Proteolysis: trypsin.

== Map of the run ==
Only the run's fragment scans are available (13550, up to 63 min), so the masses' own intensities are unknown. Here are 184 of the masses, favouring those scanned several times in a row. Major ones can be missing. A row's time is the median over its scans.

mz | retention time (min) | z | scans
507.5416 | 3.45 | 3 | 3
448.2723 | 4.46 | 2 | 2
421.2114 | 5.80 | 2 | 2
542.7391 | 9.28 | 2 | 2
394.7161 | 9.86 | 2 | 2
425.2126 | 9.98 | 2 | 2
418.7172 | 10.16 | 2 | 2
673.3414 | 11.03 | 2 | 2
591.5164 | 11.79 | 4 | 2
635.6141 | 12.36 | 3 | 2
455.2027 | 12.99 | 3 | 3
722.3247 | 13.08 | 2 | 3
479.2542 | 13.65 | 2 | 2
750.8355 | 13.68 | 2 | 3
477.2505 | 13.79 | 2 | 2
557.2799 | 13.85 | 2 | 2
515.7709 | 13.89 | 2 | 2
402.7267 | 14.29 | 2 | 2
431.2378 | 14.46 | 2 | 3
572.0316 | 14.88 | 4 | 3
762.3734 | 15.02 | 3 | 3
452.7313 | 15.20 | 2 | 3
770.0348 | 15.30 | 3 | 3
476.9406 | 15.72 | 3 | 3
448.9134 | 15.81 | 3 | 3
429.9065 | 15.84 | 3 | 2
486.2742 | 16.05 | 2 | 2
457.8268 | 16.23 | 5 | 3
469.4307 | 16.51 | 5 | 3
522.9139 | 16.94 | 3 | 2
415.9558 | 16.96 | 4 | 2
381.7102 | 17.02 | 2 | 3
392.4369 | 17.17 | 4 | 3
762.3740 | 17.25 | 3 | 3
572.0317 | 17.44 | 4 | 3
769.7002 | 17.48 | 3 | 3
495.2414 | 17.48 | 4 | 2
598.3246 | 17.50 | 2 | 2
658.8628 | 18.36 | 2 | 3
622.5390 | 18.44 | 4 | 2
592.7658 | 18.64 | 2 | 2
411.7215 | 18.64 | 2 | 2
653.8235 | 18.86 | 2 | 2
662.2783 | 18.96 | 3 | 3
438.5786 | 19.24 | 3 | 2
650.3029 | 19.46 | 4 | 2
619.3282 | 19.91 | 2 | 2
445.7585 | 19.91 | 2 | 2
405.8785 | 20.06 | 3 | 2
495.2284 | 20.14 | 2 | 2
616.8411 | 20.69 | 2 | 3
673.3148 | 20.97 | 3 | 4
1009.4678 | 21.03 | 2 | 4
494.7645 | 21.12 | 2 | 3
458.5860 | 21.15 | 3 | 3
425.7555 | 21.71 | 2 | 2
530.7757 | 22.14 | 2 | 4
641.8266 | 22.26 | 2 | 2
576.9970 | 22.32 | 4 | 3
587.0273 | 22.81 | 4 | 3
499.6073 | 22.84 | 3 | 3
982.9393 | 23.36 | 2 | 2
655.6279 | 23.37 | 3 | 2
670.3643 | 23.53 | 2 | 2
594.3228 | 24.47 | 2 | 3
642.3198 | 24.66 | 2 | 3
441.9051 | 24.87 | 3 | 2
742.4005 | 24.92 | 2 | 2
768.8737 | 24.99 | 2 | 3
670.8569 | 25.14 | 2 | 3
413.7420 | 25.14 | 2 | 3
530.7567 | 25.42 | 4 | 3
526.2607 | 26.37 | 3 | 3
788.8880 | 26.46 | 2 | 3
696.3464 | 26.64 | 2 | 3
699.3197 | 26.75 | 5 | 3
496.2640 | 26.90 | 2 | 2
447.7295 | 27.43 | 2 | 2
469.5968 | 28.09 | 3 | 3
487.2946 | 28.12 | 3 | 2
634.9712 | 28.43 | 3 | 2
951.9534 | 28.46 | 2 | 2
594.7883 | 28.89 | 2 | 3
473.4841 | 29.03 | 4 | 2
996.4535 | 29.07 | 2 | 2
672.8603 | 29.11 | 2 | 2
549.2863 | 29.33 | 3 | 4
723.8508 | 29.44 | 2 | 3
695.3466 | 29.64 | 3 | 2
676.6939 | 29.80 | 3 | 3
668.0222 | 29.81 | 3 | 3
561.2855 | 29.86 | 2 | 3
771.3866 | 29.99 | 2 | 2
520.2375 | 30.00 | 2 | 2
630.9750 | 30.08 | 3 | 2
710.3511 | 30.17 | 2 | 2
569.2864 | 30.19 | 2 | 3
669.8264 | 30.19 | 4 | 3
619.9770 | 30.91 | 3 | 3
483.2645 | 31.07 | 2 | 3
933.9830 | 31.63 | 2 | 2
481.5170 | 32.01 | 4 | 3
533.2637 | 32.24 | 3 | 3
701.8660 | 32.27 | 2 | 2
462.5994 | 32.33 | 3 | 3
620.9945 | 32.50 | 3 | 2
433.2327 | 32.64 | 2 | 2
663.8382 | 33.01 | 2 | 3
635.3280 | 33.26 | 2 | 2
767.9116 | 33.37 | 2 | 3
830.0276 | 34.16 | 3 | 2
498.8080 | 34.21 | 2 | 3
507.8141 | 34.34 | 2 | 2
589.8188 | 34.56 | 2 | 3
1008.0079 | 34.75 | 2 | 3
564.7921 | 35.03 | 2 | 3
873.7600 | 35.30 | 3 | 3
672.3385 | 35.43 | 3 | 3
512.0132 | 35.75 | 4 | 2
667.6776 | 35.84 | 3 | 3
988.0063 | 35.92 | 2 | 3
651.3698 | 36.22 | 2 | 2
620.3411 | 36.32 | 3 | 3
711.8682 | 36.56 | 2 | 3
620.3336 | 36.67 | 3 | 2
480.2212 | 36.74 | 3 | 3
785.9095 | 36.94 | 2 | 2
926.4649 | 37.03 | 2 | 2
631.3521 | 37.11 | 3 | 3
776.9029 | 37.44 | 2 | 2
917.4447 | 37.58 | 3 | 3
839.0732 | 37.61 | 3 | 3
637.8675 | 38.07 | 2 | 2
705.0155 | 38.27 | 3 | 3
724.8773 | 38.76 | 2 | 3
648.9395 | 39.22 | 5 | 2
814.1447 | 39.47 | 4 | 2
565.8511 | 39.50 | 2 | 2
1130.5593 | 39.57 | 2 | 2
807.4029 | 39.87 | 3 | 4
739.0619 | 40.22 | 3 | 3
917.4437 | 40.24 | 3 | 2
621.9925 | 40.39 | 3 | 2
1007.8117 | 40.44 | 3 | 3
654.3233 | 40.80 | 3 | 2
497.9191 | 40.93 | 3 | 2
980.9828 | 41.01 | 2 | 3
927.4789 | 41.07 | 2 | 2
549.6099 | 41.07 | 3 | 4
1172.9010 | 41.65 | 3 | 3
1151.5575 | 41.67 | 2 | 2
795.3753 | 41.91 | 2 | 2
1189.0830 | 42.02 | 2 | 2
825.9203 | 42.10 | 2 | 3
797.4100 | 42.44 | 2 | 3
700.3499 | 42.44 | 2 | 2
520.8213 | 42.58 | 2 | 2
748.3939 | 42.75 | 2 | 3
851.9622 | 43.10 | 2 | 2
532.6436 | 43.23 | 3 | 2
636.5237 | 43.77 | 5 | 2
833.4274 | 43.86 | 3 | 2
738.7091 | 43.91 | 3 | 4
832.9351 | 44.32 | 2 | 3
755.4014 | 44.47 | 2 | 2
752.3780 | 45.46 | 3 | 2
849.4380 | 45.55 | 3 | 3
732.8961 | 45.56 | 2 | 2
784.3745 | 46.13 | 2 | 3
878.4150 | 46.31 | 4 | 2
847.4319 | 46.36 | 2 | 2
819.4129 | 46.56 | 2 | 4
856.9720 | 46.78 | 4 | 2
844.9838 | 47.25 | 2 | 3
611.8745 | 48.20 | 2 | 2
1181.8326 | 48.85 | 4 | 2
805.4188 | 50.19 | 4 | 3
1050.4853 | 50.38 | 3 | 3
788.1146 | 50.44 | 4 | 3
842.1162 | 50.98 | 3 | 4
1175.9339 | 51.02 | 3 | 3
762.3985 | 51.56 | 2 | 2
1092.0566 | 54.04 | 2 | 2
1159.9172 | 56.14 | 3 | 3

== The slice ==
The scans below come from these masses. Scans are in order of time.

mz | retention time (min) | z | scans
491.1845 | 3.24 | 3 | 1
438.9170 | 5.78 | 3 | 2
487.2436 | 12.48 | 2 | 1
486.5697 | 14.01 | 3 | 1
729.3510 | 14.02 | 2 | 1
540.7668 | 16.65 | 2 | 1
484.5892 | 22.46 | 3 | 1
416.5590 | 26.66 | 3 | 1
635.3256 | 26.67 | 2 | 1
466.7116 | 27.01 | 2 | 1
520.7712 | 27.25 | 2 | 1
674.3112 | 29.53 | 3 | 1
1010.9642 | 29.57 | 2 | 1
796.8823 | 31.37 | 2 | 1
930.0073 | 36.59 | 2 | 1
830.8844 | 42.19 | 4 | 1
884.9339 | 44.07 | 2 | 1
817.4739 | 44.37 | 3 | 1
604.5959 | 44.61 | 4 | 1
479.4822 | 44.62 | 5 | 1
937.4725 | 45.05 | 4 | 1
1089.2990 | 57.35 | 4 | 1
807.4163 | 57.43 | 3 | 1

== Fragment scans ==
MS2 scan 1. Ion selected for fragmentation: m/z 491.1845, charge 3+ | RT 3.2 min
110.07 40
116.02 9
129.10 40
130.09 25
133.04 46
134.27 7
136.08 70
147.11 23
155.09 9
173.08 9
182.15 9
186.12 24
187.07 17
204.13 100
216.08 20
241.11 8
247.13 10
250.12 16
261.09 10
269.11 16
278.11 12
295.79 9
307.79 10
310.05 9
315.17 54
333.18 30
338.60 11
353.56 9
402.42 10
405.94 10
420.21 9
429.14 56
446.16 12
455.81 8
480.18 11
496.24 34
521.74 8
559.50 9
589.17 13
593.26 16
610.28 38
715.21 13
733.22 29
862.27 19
Peptide: C[Carbamidomethyl]MHC[Carbamidomethyl]SGENYEGK
Estimated confidence: very high
Peak assignments: immonium H (110.07), y1-H2O (129.10), y1-NH3 (130.09), a1 (133.04), immonium Y (136.08), y1 (147.11), y2-H2O (186.12), int. GE (187.07), y2 (204.13), int. MH-CO (241.11), int. NY-CO (250.12), int. MH (269.11), int. NY (278.11), y3-H2O (315.17), y3 (333.18), b5²⁺ (338.60), b3 (429.14), y4 (496.24), b4 (589.17), y5-NH3 (593.26), y5 (610.28), b6-H2O (715.21), b6 (733.22), b7 (862.27)

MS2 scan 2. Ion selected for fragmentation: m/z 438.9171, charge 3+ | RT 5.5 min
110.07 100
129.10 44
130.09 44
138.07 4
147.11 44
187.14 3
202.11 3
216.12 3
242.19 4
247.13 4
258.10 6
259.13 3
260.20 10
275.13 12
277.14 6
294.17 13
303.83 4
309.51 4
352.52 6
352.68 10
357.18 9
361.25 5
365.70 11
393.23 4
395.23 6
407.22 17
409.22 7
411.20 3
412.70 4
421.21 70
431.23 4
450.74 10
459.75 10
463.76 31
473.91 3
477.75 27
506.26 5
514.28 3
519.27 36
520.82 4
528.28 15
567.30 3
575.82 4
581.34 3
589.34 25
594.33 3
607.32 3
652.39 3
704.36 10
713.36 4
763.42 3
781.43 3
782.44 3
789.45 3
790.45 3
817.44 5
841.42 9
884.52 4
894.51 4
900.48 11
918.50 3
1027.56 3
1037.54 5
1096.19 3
Peptide: HHRPGQQITLK
Estimated confidence: very high
Peak assignments: immonium H (110.07), y1-H2O (129.10), y1-NH3 (130.09), b2²⁺ (138.07), y1 (147.11), b3²⁺ (216.12), y2-H2O (242.19), a2 (247.13), y2 (260.20), b2 (275.13), int. HR (294.17), b6²⁺ (357.18), y3 (361.25), y10³⁺ (393.23), int. PGQQ (411.20), b7-NH3²⁺ (412.70), b7²⁺ (421.21), b3 (431.23), b8²⁺ (477.75), b9-H2O²⁺ (519.27), y9²⁺ (520.82), b4 (528.28), b10-H2O²⁺ (575.82), y10²⁺ (589.34), b6 (713.36), b7 (841.42), y8 (884.52), b9-H2O (1037.54)

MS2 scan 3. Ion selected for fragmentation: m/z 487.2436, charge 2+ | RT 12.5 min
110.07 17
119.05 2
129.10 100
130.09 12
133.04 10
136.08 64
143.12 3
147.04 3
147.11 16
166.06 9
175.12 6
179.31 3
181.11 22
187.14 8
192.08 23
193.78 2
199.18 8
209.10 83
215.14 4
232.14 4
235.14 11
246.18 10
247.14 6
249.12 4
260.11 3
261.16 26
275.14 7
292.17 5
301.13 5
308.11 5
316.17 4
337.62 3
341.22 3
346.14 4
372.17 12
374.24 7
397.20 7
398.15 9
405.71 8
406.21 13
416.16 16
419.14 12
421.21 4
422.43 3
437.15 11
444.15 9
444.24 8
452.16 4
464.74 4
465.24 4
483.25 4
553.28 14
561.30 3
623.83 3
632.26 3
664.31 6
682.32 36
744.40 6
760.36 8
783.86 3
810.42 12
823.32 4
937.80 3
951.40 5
Peptide: YKEFC[Carbamidomethyl]VK
Estimated confidence: very high
Peak assignments: y1-H2O (129.10), y1-NH3 (130.09), immonium C(cam) (133.04), immonium Y (136.08), y1 (147.11), y2 (246.18), b2-NH3 (275.14), b2 (292.17), y6-NH3²⁺ (397.20), y6²⁺ (405.71), y3 (406.21), int. EFC[Carbamidomethyl]-H2O (419.14), b3 (421.21), int. EFC[Carbamidomethyl] (437.15), y4 (553.28), y5-H2O (664.31), y5 (682.32), y6 (810.42)

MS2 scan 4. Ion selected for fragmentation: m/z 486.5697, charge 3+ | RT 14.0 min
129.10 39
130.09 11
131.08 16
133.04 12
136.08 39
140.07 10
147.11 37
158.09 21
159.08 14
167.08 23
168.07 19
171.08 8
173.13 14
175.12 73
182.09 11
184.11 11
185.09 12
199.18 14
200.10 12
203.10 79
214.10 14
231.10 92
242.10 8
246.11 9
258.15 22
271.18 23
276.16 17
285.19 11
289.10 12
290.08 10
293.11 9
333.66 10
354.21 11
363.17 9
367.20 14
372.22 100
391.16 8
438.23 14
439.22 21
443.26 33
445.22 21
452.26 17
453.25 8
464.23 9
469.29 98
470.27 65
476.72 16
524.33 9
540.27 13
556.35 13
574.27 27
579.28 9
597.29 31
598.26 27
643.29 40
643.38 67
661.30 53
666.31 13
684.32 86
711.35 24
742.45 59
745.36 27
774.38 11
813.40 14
Peptide: KGVC[Carbamidomethyl]ESISGTYEK
Estimated confidence: very high
Peak assignments: y1-H2O (129.10), y1-NH3 (130.09), immonium C(cam) (133.04), immonium Y (136.08), y1 (147.11), int. SGT (246.11), y2-H2O (258.15), y2 (276.16), b3 (285.19), y6-H2O²⁺ (333.66), y3 (439.22), b4 (445.22), y4 (540.27), b5 (574.27), y5-H2O (579.28), y5 (597.29), b6-H2O (643.29), b6 (661.30), y6-H2O (666.31), y6 (684.32), b7 (774.38)
Likely co-fragmented peptide: TEVSIAPGAK [z=2] - b2 (231.10), y4 (372.22), y5 (443.26), y6 (556.35), y7 (643.38), y8 (742.45)

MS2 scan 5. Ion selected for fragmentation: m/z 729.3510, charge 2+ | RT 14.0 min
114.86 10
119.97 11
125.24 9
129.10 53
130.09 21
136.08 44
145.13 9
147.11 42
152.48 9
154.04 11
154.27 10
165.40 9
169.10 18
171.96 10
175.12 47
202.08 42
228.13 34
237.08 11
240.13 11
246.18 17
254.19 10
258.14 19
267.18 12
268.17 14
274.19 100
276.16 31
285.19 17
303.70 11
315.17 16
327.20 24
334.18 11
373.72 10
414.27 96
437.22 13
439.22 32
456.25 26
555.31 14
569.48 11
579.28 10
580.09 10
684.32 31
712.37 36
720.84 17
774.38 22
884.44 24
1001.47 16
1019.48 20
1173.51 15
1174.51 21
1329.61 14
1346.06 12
The same neutral mass as scan 4, in a different charge state and at about the same time. Recurring here: that scan's b3, b7, y1, y2, y3 and y6.
Peptide: KGVC[Carbamidomethyl]ESISGTYEK
Estimated confidence: very high
Peak assignments: y1-H2O (129.10), y1-NH3 (130.09), immonium Y (136.08), y1 (147.11), b2-NH3 (169.10), y2-H2O (258.14), b3-H2O (267.18), b3-NH3 (268.17), y2 (276.16), b3 (285.19), y3 (439.22), y5-H2O (579.28), y6 (684.32), prec-NH3²⁺ (720.84), b7 (774.38), y8 (884.44), b10-H2O (1001.47), b10 (1019.48), y10 (1173.51), y10 iso1 (1174.51), y12 (1329.61)

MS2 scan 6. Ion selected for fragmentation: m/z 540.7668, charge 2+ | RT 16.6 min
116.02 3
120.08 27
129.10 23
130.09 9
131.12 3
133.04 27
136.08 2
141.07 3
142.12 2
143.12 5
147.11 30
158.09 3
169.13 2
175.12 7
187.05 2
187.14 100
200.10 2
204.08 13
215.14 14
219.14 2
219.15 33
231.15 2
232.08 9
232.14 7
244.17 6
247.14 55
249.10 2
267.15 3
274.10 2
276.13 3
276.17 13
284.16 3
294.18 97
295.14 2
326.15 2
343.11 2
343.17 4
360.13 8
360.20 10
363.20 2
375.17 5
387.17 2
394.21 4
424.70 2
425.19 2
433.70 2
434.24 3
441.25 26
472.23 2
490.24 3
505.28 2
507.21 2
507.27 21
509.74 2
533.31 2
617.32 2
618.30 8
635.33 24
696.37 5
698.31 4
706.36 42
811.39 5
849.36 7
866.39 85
Peptide: TLC[Carbamidomethyl]AQFQGR
Estimated confidence: very high
Peak assignments: immonium F (120.08), immonium C(cam) (133.04), y1-NH3 (158.09), y1 (175.12), a2 (187.14), int. AQ (200.10), int. C[Carbamidomethyl]A-CO (204.08), b2 (215.14), int. C[Carbamidomethyl]A (232.08), y2 (232.14), int. QF (276.13), y3-NH3 (343.17), int. C[Carbamidomethyl]AQ (360.13), y3 (360.20), b3 (375.17), y7-NH3²⁺ (425.19), y7²⁺ (433.70), y8²⁺ (490.24), y4 (507.27), y5-NH3 (618.30), y5 (635.33), y6 (706.36), y7-NH3 (849.36), y7 (866.39)

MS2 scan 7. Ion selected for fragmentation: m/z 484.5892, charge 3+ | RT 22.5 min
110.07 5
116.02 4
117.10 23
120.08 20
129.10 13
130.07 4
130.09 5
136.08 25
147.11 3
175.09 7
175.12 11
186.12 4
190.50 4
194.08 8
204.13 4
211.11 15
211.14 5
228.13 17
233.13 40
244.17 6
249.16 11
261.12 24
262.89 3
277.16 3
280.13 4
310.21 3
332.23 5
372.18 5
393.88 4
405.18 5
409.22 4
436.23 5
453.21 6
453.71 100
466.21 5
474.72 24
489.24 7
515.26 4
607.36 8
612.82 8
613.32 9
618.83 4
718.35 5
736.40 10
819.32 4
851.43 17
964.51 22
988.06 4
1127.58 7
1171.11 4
Peptide: VQPYLDEFQK[Carbamidomethyl]K
Estimated confidence: moderate
Peak assignments: immonium F (120.08), y1-H2O (129.10), y1-NH3 (130.09), immonium Y (136.08), y1 (147.11), b2-NH3 (211.11), b2 (228.13), y2 (332.23), int. PYLD (489.24), y4 (607.36), y9²⁺ (612.82), y9²⁺ iso1 (613.32), y5 (736.40), y6 (851.43), y7 (964.51), y8 (1127.58)

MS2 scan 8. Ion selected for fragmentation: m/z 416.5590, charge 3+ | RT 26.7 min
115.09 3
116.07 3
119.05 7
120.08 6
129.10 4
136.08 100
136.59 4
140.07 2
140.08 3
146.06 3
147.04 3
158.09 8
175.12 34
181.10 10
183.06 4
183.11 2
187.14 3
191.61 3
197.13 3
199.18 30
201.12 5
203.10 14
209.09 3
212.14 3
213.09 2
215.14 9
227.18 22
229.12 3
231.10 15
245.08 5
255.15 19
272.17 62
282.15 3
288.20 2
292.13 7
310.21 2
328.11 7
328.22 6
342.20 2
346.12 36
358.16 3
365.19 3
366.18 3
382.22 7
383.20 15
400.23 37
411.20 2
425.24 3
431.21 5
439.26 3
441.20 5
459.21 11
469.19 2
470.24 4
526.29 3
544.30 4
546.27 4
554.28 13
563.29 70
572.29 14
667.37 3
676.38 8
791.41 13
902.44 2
Peptide: LLTEDIYQPR
Estimated confidence: very high
Peak assignments: immonium Y (136.08), y2²⁺ (136.59), y1-NH3 (158.09), y1 (175.12), int. LT-CO (187.14), int. LT-H2O (197.13), a2 (199.18), int. DI-CO (201.12), int. TE-CO (203.10), int. TE-H2O (213.09), int. LT (215.14), b2 (227.18), int. DI (229.12), int. TE (231.10), int. ED (245.08), y2-NH3 (255.15), y2 (272.17), y4²⁺ (282.15), int. YQ (292.13), b3-H2O (310.21), int. TED-H2O (328.11), b3 (328.22), int. TED (346.12), int. EDI (358.16), y3-H2O (382.22), y3-NH3 (383.20), y3 (400.23), b4-H2O (439.26), int. LTED (459.21), a5 (544.30), y4-NH3 (546.27), b5-H2O (554.28), y4 (563.29), b5 (572.29), b6-H2O (667.37), y5 (676.38), y6 (791.41), y7-H2O (902.44)

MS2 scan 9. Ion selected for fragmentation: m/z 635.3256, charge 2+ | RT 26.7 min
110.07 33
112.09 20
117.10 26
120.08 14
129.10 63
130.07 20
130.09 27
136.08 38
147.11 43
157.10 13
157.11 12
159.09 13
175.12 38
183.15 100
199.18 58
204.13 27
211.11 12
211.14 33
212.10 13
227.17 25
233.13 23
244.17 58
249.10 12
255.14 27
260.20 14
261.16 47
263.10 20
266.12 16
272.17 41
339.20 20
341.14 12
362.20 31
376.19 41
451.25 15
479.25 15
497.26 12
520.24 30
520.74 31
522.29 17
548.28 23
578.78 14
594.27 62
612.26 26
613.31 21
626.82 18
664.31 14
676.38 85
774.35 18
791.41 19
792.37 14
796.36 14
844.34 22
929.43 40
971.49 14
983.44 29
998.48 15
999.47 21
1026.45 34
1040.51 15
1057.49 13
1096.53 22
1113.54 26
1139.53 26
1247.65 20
Against scan 8, the neutral mass is about 21.98 Da heavier. The peaks in common include scan 8's b2, y1, y2, y5 and y6. Shifted by that mass: scan 8's b5 to 594.27.
Peptide: LLTEDIYQPR + a sodium ion in place of a proton (+21.982 Da) (site open)
Estimated confidence: high
Peak assignments: immonium R-NH3 (112.09), immonium Y (136.08), y1-H2O (157.11), y1 (175.12), a2 (199.18), b2 (227.17), y2-NH3 (255.14), y2 (272.17), a4 (451.25), b4 (479.25), int. DIYQ (520.24), y9²⁺ (578.78), b5 (594.27), prec-NH3²⁺ (626.82), y5 (676.38), y6 (791.41), b8 (998.48), y8-NH3 (1026.45), y9-NH3 (1139.53)

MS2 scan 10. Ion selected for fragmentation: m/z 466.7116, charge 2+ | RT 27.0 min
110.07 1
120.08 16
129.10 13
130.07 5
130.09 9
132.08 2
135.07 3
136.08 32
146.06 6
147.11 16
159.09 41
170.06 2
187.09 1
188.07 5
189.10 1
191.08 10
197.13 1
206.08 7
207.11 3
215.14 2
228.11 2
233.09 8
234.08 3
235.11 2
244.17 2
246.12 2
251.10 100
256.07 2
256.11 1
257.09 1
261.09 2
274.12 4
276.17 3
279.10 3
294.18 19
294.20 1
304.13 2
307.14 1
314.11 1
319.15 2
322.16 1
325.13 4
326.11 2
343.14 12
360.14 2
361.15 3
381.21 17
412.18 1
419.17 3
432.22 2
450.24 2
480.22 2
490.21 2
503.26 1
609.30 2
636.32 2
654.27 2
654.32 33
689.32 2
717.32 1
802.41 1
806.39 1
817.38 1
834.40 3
Peptide: DYWSSFK
Estimated confidence: high
Peak assignments: immonium F (120.08), y1-H2O (129.10), y1-NH3 (130.09), immonium Y (136.08), y1 (147.11), immonium W (159.09), int. SF-CO (207.11), int. SF (235.11), int. WS-CO (246.12), a2 (251.10), int. WS-H2O (256.11), b2-H2O (261.09), int. WS (274.12), y2-H2O (276.17), b2 (279.10), y2 (294.18), y5-NH3²⁺ (319.15), int. WSS-H2O (343.14), int. WSS (361.15), y3 (381.21), y4-H2O (450.24), y5-H2O (636.32), y5 (654.32), y6 (817.38)

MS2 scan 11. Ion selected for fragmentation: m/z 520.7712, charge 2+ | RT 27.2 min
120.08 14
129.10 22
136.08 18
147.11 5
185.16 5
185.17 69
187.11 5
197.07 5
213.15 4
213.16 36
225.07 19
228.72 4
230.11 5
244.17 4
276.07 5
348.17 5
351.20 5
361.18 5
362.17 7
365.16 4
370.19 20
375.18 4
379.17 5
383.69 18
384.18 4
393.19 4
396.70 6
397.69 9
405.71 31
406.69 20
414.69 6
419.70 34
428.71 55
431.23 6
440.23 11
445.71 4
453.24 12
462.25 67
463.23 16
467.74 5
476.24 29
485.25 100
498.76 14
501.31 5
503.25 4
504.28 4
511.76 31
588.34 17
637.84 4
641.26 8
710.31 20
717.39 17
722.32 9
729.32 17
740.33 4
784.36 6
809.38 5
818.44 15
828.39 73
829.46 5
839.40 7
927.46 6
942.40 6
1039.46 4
Peptide: unidentified

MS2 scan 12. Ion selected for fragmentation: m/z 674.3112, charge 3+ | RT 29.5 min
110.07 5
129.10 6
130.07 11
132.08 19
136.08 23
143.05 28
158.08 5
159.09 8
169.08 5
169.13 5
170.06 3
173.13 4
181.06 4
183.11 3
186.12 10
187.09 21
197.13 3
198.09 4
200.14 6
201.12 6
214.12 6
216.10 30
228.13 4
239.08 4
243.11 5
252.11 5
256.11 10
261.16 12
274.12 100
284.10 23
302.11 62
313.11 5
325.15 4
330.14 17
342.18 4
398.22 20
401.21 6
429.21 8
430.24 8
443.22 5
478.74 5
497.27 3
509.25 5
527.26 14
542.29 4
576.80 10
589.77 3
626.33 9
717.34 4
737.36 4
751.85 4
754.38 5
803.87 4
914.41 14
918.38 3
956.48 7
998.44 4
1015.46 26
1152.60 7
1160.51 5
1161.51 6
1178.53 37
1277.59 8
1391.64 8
Peptide: DWLSQNVYTC[Carbamidomethyl]QVEHNK
Estimated confidence: very high
Peak assignments: immonium H (110.07), y1-H2O (129.10), immonium Y (136.08), immonium W (159.09), int. LS-CO (173.13), int. LS-H2O (183.11), int. NV-CO (186.12), int. SQ-H2O (198.09), int. QV-CO (200.14), int. LS (201.12), int. NV (214.12), int. SQ (216.10), int. QV (228.13), int. QN (243.11), int. HN (252.11), y2 (261.16), a2 (274.12), b2-H2O (284.10), b2 (302.11), int. SQN (330.14), int. QNV (342.18), y3 (398.22), int. SQNV (429.21), int. LSQN (443.22), y4-H2O (509.25), y4 (527.26), y9²⁺ (589.77), y5 (626.33), y6-NH3 (737.36), y6 (754.38), y13²⁺ (803.87), y7 (914.41), y8-NH3 (998.44), y8 (1015.46), y9-H2O (1160.51), y9-NH3 (1161.51), y9 (1178.53), y10 (1277.59), y11 (1391.64)

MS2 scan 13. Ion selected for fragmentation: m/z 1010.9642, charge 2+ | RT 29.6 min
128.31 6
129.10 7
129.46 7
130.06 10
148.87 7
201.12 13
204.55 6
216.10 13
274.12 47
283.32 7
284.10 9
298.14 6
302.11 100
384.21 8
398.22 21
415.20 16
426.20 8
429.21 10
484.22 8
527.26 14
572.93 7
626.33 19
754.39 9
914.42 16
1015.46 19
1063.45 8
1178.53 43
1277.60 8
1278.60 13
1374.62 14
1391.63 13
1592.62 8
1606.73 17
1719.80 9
The same neutral mass as scan 12, in a different charge state and at about the same time. The peaks in common include that scan's y4, y5, y6, y7, y8, y9, y10 and y11.
Peptide: DWLSQNVYTC[Carbamidomethyl]QVEHNK
Estimated confidence: very high
Peak assignments: y1-H2O (129.10), int. LS (201.12), int. SQ (216.10), a2 (274.12), b2-H2O (284.10), b2 (302.11), y3 (398.22), b3 (415.20), int. SQNV (429.21), b4-H2O (484.22), y4 (527.26), y5 (626.33), y6 (754.39), y7 (914.42), y8 (1015.46), y9 (1178.53), y10 (1277.60), y11-NH3 (1374.62), y11 (1391.63), y13 (1606.73), y14 (1719.80)

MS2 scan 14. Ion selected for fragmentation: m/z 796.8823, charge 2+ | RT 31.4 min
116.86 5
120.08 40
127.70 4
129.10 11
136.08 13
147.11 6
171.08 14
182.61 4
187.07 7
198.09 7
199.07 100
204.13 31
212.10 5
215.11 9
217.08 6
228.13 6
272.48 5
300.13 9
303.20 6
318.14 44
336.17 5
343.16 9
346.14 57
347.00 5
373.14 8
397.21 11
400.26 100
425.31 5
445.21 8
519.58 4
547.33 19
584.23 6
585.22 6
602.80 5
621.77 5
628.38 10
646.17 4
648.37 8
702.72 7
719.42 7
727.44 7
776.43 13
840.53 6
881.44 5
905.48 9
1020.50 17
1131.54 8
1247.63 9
Peptide: [Delta:H(2)C(2)]-DGFVQDEGATFPVGK
Estimated confidence: high
Peak assignments: immonium F (120.08), y1-H2O (129.10), y1 (147.11), a2 (171.08), int. EG (187.07), b2 (199.07), y2 (204.13), int. VQ (228.13), y3 (303.20), a3 (318.14), int. VQD (343.16), b3 (346.14), int. QDE (373.14), y4 (400.26), b4 (445.21), y5 (547.33), y6 (648.37), y7 (719.42), y8 (776.43), y9 (905.48), y10 (1020.50), y11-NH3 (1131.54), y12 (1247.63)

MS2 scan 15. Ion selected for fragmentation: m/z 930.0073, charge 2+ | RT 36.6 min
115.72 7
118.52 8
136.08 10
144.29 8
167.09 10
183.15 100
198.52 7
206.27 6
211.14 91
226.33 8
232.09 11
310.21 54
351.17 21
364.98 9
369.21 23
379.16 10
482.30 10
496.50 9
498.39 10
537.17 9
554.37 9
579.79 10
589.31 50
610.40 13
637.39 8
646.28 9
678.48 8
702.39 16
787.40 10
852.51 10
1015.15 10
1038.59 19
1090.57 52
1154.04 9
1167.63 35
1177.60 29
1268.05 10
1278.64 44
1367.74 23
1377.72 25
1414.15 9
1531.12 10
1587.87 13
Peptide: TGIPIVTSPYQIH[Carbamidomethyl]FTK
Estimated confidence: moderate
Peak assignments: immonium Y (136.08), int. PIV (310.21), b4 (369.21), b5 (482.30), y4 (589.31), y5 (702.39), y8 (1090.57), y9 (1177.60), y10 (1278.64), y11 (1377.72), y13 (1587.87)

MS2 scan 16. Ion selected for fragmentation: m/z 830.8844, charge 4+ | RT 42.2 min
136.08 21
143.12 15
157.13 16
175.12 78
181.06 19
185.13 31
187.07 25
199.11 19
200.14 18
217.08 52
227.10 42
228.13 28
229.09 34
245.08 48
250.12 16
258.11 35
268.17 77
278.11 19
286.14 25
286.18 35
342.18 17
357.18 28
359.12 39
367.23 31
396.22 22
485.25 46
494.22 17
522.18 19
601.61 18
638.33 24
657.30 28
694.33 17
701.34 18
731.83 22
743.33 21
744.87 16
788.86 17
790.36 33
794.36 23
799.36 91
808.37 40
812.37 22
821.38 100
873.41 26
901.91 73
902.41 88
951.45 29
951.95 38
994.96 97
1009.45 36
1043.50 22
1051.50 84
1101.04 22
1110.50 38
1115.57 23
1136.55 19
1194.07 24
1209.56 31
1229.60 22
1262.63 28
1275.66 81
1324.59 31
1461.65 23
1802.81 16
Peptide: DENYNNLADAVISVGGINHDVTSGAHGDYFR
Estimated confidence: very high
Peak assignments: immonium Y (136.08), int. LA-CO (157.13), y1 (175.12), int. LA (185.13), int. AD (187.07), int. NL-CO (200.14), a2 (217.08), int. NL (228.13), int. NN (229.09), b2 (245.08), int. NY-CO (250.12), int. ADA (258.11), int. NY (278.11), int. DAV (286.14), int. NNL (342.18), int. ADAV (357.18), b3 (359.12), y3 (485.25), b4 (522.18), y17³⁺ (601.61), y5 (657.30), y20³⁺ (701.34), y6 (794.36), y16²⁺ (873.41), y17²⁺ (901.91), y17²⁺ iso1 (902.41), y18²⁺ (951.45), y18²⁺ iso1 (951.95), y19²⁺ (994.96), y9 (1009.45), y20²⁺ (1051.50), y21²⁺ (1101.04), y10 (1110.50), y22²⁺ (1136.55), y23²⁺ (1194.07), y11 (1209.56), y24²⁺ (1229.60), y12 (1324.59), y13 (1461.65), y17 (1802.81)

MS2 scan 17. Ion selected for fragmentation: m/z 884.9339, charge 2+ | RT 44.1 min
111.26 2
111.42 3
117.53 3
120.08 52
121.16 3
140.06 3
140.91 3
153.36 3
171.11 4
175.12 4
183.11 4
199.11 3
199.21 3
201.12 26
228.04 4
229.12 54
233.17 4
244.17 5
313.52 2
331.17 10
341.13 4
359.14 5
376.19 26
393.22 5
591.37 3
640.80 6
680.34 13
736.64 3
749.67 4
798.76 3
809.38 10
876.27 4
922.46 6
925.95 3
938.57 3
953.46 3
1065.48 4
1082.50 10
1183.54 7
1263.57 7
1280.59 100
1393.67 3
Peptide: DLFIPTC[Carbamidomethyl]LETGEFAR
Estimated confidence: very high
Peak assignments: immonium F (120.08), int. PT-CO (171.11), y1 (175.12), int. PT (199.11), a2 (201.12), b2 (229.12), int. PTC[Carbamidomethyl]-H2O (341.13), int. PTC[Carbamidomethyl] (359.14), b3 (376.19), y3 (393.22), y11²⁺ (640.80), y6 (680.34), y7 (809.38), y8 (922.46), y9 (1082.50), y10 (1183.54), y11-NH3 (1263.57), y11 (1280.59), y12 (1393.67)

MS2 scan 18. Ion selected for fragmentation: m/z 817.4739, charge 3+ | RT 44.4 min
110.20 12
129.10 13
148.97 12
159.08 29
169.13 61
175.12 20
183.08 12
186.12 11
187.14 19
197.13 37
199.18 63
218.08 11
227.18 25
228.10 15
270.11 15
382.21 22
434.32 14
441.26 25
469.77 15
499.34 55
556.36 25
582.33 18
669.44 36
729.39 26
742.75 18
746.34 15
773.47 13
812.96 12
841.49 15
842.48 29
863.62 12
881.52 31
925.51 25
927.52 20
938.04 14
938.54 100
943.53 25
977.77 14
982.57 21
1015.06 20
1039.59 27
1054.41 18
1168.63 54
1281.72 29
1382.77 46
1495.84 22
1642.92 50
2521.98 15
Peptide: LLPVGQTVFITIETPD[Carbamidomethyl]GIPVKR
Estimated confidence: moderate
Peak assignments: int. PV-CO (169.13), y1 (175.12), int. PV (197.13), a2 (199.18), b2 (227.18), int. PD[Carbamidomethyl] (270.11), int. PVGQ (382.21), y8²⁺ (469.77), y4 (499.34), int. PVGQTV (582.33), y6 (669.44), y14-H2O²⁺ (812.96), y7 (841.49), y8 (938.54), y9 (1039.59), y10 (1168.63), y11 (1281.72), y12 (1382.77), y13 (1495.84), y14 (1642.92)

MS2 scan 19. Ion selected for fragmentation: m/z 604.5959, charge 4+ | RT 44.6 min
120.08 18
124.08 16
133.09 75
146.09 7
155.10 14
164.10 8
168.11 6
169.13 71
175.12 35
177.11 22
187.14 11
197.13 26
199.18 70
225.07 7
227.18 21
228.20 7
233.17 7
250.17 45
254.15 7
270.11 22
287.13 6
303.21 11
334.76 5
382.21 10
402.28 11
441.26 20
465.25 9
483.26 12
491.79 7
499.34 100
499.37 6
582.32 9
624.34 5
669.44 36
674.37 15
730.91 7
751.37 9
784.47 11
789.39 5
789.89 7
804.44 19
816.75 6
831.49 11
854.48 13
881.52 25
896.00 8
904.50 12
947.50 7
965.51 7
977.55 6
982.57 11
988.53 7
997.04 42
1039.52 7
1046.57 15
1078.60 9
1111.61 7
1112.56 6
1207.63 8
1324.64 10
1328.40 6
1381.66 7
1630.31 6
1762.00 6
Peptide: LLPVGQTVFITIETPDGIPVKR, carrying a sodium ion in place of a proton (+21.982 Da) at an undetermined site
Estimated confidence: high
Peak assignments: immonium F (120.08), int. PV-CO (169.13), y1 (175.12), int. PV (197.13), a2 (199.18), b2 (227.18), y4²⁺ (250.17), int. PVG (254.15), int. PDG (270.11), int. GQT (287.13), y2 (303.21), int. PVGQ (382.21), y3 (402.28), y8²⁺ (441.26), int. PVGQT (483.26), y9²⁺ (491.79), y4 (499.34), int. PVGQTV (582.32), y6 (669.44), y12²⁺ (674.37), y13²⁺ (730.91), y7 (784.47), y14²⁺ (804.44), y8 (881.52), y16²⁺ (904.50), y9 (982.57), y18-NH3²⁺ (988.53), y18²⁺ (997.04), y19²⁺ (1046.57)

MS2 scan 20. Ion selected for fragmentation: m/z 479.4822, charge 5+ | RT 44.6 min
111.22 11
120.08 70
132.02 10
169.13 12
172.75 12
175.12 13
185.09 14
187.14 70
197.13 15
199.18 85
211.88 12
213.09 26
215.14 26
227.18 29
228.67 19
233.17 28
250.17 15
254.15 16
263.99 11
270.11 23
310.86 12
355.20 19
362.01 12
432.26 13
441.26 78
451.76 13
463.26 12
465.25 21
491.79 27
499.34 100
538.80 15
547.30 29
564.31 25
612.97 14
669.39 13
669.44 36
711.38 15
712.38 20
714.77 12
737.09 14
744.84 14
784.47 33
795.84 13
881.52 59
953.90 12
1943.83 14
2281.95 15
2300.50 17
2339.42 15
Against scan 19, this peptide measures about 21.98 Da lighter. Recurring here: scan 19's y1, y4, y4²⁺, y6, y7, y8, y8²⁺ and y9²⁺.
Peptide: LLPVGQTVFITIETPDGIPVKR
Estimated confidence: high
Peak assignments: immonium F (120.08), int. PV-CO (169.13), y1 (175.12), int. PD-CO (185.09), int. IT-CO (187.14), int. PV (197.13), a2 (199.18), int. PD (213.09), int. IT (215.14), b2 (227.18), y4²⁺ (250.17), int. PVG (254.15), int. PDG (270.11), y8-H2O²⁺ (432.26), y8²⁺ (441.26), y9²⁺ (491.79), y4 (499.34), y10-H2O²⁺ (547.30), y6 (669.44), y7 (784.47), y8 (881.52)

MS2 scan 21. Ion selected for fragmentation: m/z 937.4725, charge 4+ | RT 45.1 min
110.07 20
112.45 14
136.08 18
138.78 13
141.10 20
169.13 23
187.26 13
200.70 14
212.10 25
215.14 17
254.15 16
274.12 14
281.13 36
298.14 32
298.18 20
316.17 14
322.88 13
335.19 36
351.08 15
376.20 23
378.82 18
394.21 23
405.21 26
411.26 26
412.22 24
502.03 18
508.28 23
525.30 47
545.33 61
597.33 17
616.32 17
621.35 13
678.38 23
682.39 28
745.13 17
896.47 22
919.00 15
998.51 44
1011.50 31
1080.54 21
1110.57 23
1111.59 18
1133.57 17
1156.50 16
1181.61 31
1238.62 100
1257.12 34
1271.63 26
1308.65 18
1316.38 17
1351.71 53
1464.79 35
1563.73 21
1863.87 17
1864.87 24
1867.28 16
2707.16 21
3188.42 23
Peptide: FSVAIQTC[Carbamidomethyl]LITPAEGPVVTAQYEC[Carbamidomethyl]LGC[Carbamidomethyl]VHPISTK
Estimated confidence: high
Peak assignments: immonium H (110.07), immonium Y (136.08), int. GPV (254.15), int. PAE (298.14), int. PIS (298.18), b3-H2O (316.17), y3 (335.19), b4 (405.21), y5 (545.33), y6 (682.39), y9 (998.51), y10 (1111.59), y23²⁺ (1257.12), y11 (1271.63), y13 (1563.73), y16 (1863.87), y16 iso1 (1864.87)

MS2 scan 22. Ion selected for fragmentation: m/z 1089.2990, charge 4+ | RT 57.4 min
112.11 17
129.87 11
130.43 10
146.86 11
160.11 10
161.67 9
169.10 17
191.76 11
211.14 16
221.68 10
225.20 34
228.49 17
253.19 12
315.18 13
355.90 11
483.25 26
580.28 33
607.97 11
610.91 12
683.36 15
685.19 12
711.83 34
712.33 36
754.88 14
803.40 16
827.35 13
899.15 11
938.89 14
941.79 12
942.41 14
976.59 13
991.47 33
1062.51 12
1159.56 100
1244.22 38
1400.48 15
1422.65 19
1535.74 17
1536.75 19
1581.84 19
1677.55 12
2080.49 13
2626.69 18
Peptide: [Delta:H(2)C(2)]-ILDDLSPHDQFDLISFSSEATTWKPLLVPASTENVNEAK
Estimated confidence: very low
Peak assignments: a1 (112.11), int. PA (169.10), int. PL (211.14), a2 (225.20), b2 (253.19), int. WK (315.18), b4 (483.25), y11²⁺ (580.28), b6 (683.36), b12²⁺ (711.83), b12²⁺ iso1 (712.33), y9 (991.47), y10 (1062.51), y11 (1159.56), b12 (1422.65), b13 (1535.74), b13 iso1 (1536.75), y15 (1581.84)

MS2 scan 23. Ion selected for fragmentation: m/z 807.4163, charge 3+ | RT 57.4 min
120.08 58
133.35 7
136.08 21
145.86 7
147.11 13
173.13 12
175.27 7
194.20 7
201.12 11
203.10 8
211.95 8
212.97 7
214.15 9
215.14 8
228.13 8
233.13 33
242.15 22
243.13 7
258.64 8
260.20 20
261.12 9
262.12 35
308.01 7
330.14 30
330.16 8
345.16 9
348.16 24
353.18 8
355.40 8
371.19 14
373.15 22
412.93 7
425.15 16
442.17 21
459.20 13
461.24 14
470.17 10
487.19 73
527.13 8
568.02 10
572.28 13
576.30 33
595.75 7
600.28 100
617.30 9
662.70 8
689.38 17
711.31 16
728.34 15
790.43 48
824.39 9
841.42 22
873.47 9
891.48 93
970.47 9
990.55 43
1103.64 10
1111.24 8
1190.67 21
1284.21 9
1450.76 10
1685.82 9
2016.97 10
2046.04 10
Peptide: [Gln->pyro-Glu]-QNFNLQLEPYSLVTTLNSDLK
Estimated confidence: very high
Peak assignments: immonium F (120.08), immonium Y (136.08), y1 (147.11), int. SL-CO (173.13), int. SL (201.12), int. TT (203.10), int. LQ-CO (214.15), int. TL (215.14), int. NL (228.13), int. PY-CO (233.13), int. LQ (242.15), int. LE (243.13), y2 (260.20), int. PY (261.12), int. NF (262.12), int. PYS-H2O (330.14), a3 (345.16), int. PYS (348.16), int. QLE-H2O (353.18), int. QLE (371.19), b3 (373.15), a4 (459.20), int. PYSL (461.24), b4-NH3 (470.17), b4 (487.19), a5 (572.28), y5 (576.30), b5 (600.28), y6 (689.38), b6-NH3 (711.31), b6 (728.34), y7 (790.43), b7-NH3 (824.39), b7 (841.42), y8-H2O (873.47), y8 (891.48), b8 (970.47), y9 (990.55), y10 (1103.64), y11 (1190.67)

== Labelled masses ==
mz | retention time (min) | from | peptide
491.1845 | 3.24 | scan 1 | C[Carbamidomethyl]MHC[Carbamidomethyl]SGENYEGK
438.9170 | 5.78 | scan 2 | HHRPGQQITLK
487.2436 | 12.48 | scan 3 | YKEFC[Carbamidomethyl]VK
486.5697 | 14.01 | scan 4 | KGVC[Carbamidomethyl]ESISGTYEK
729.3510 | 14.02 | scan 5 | KGVC[Carbamidomethyl]ESISGTYEK
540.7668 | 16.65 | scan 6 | TLC[Carbamidomethyl]AQFQGR
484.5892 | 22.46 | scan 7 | VQPYLDEFQK[Carbamidomethyl]K (uncertain)
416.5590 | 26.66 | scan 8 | LLTEDIYQPR
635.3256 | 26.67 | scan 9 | LLTEDIYQPR + a sodium ion in place of a proton (+21.982 Da) (site open)
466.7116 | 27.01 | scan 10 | DYWSSFK
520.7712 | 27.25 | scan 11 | unknown
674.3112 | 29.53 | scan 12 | DWLSQNVYTC[Carbamidomethyl]QVEHNK
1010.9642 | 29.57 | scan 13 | DWLSQNVYTC[Carbamidomethyl]QVEHNK
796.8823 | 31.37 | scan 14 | [Delta:H(2)C(2)]-DGFVQDEGATFPVGK
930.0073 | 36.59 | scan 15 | TGIPIVTSPYQIH[Carbamidomethyl]FTK (uncertain)
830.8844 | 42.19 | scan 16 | DENYNNLADAVISVGGINHDVTSGAHGDYFR
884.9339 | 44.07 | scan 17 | DLFIPTC[Carbamidomethyl]LETGEFAR
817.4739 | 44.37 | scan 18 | LLPVGQTVFITIETPD[Carbamidomethyl]GIPVKR (uncertain)
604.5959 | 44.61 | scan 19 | LLPVGQTVFITIETPDGIPVKR and a sodium ion in place of a proton (+21.982 Da), position not fixed by the fragments
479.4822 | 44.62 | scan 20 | LLPVGQTVFITIETPDGIPVKR
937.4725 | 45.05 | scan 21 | FSVAIQTC[Carbamidomethyl]LITPAEGPVVTAQYEC[Carbamidomethyl]LGC[Carbamidomethyl]VHPISTK
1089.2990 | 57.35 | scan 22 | [Delta:H(2)C(2)]-ILDDLSPHDQFDLISFSSEATTWKPLLVPASTENVNEAK (only a guess)
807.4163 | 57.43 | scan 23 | [Gln->pyro-Glu]-QNFNLQLEPYSLVTTLNSDLK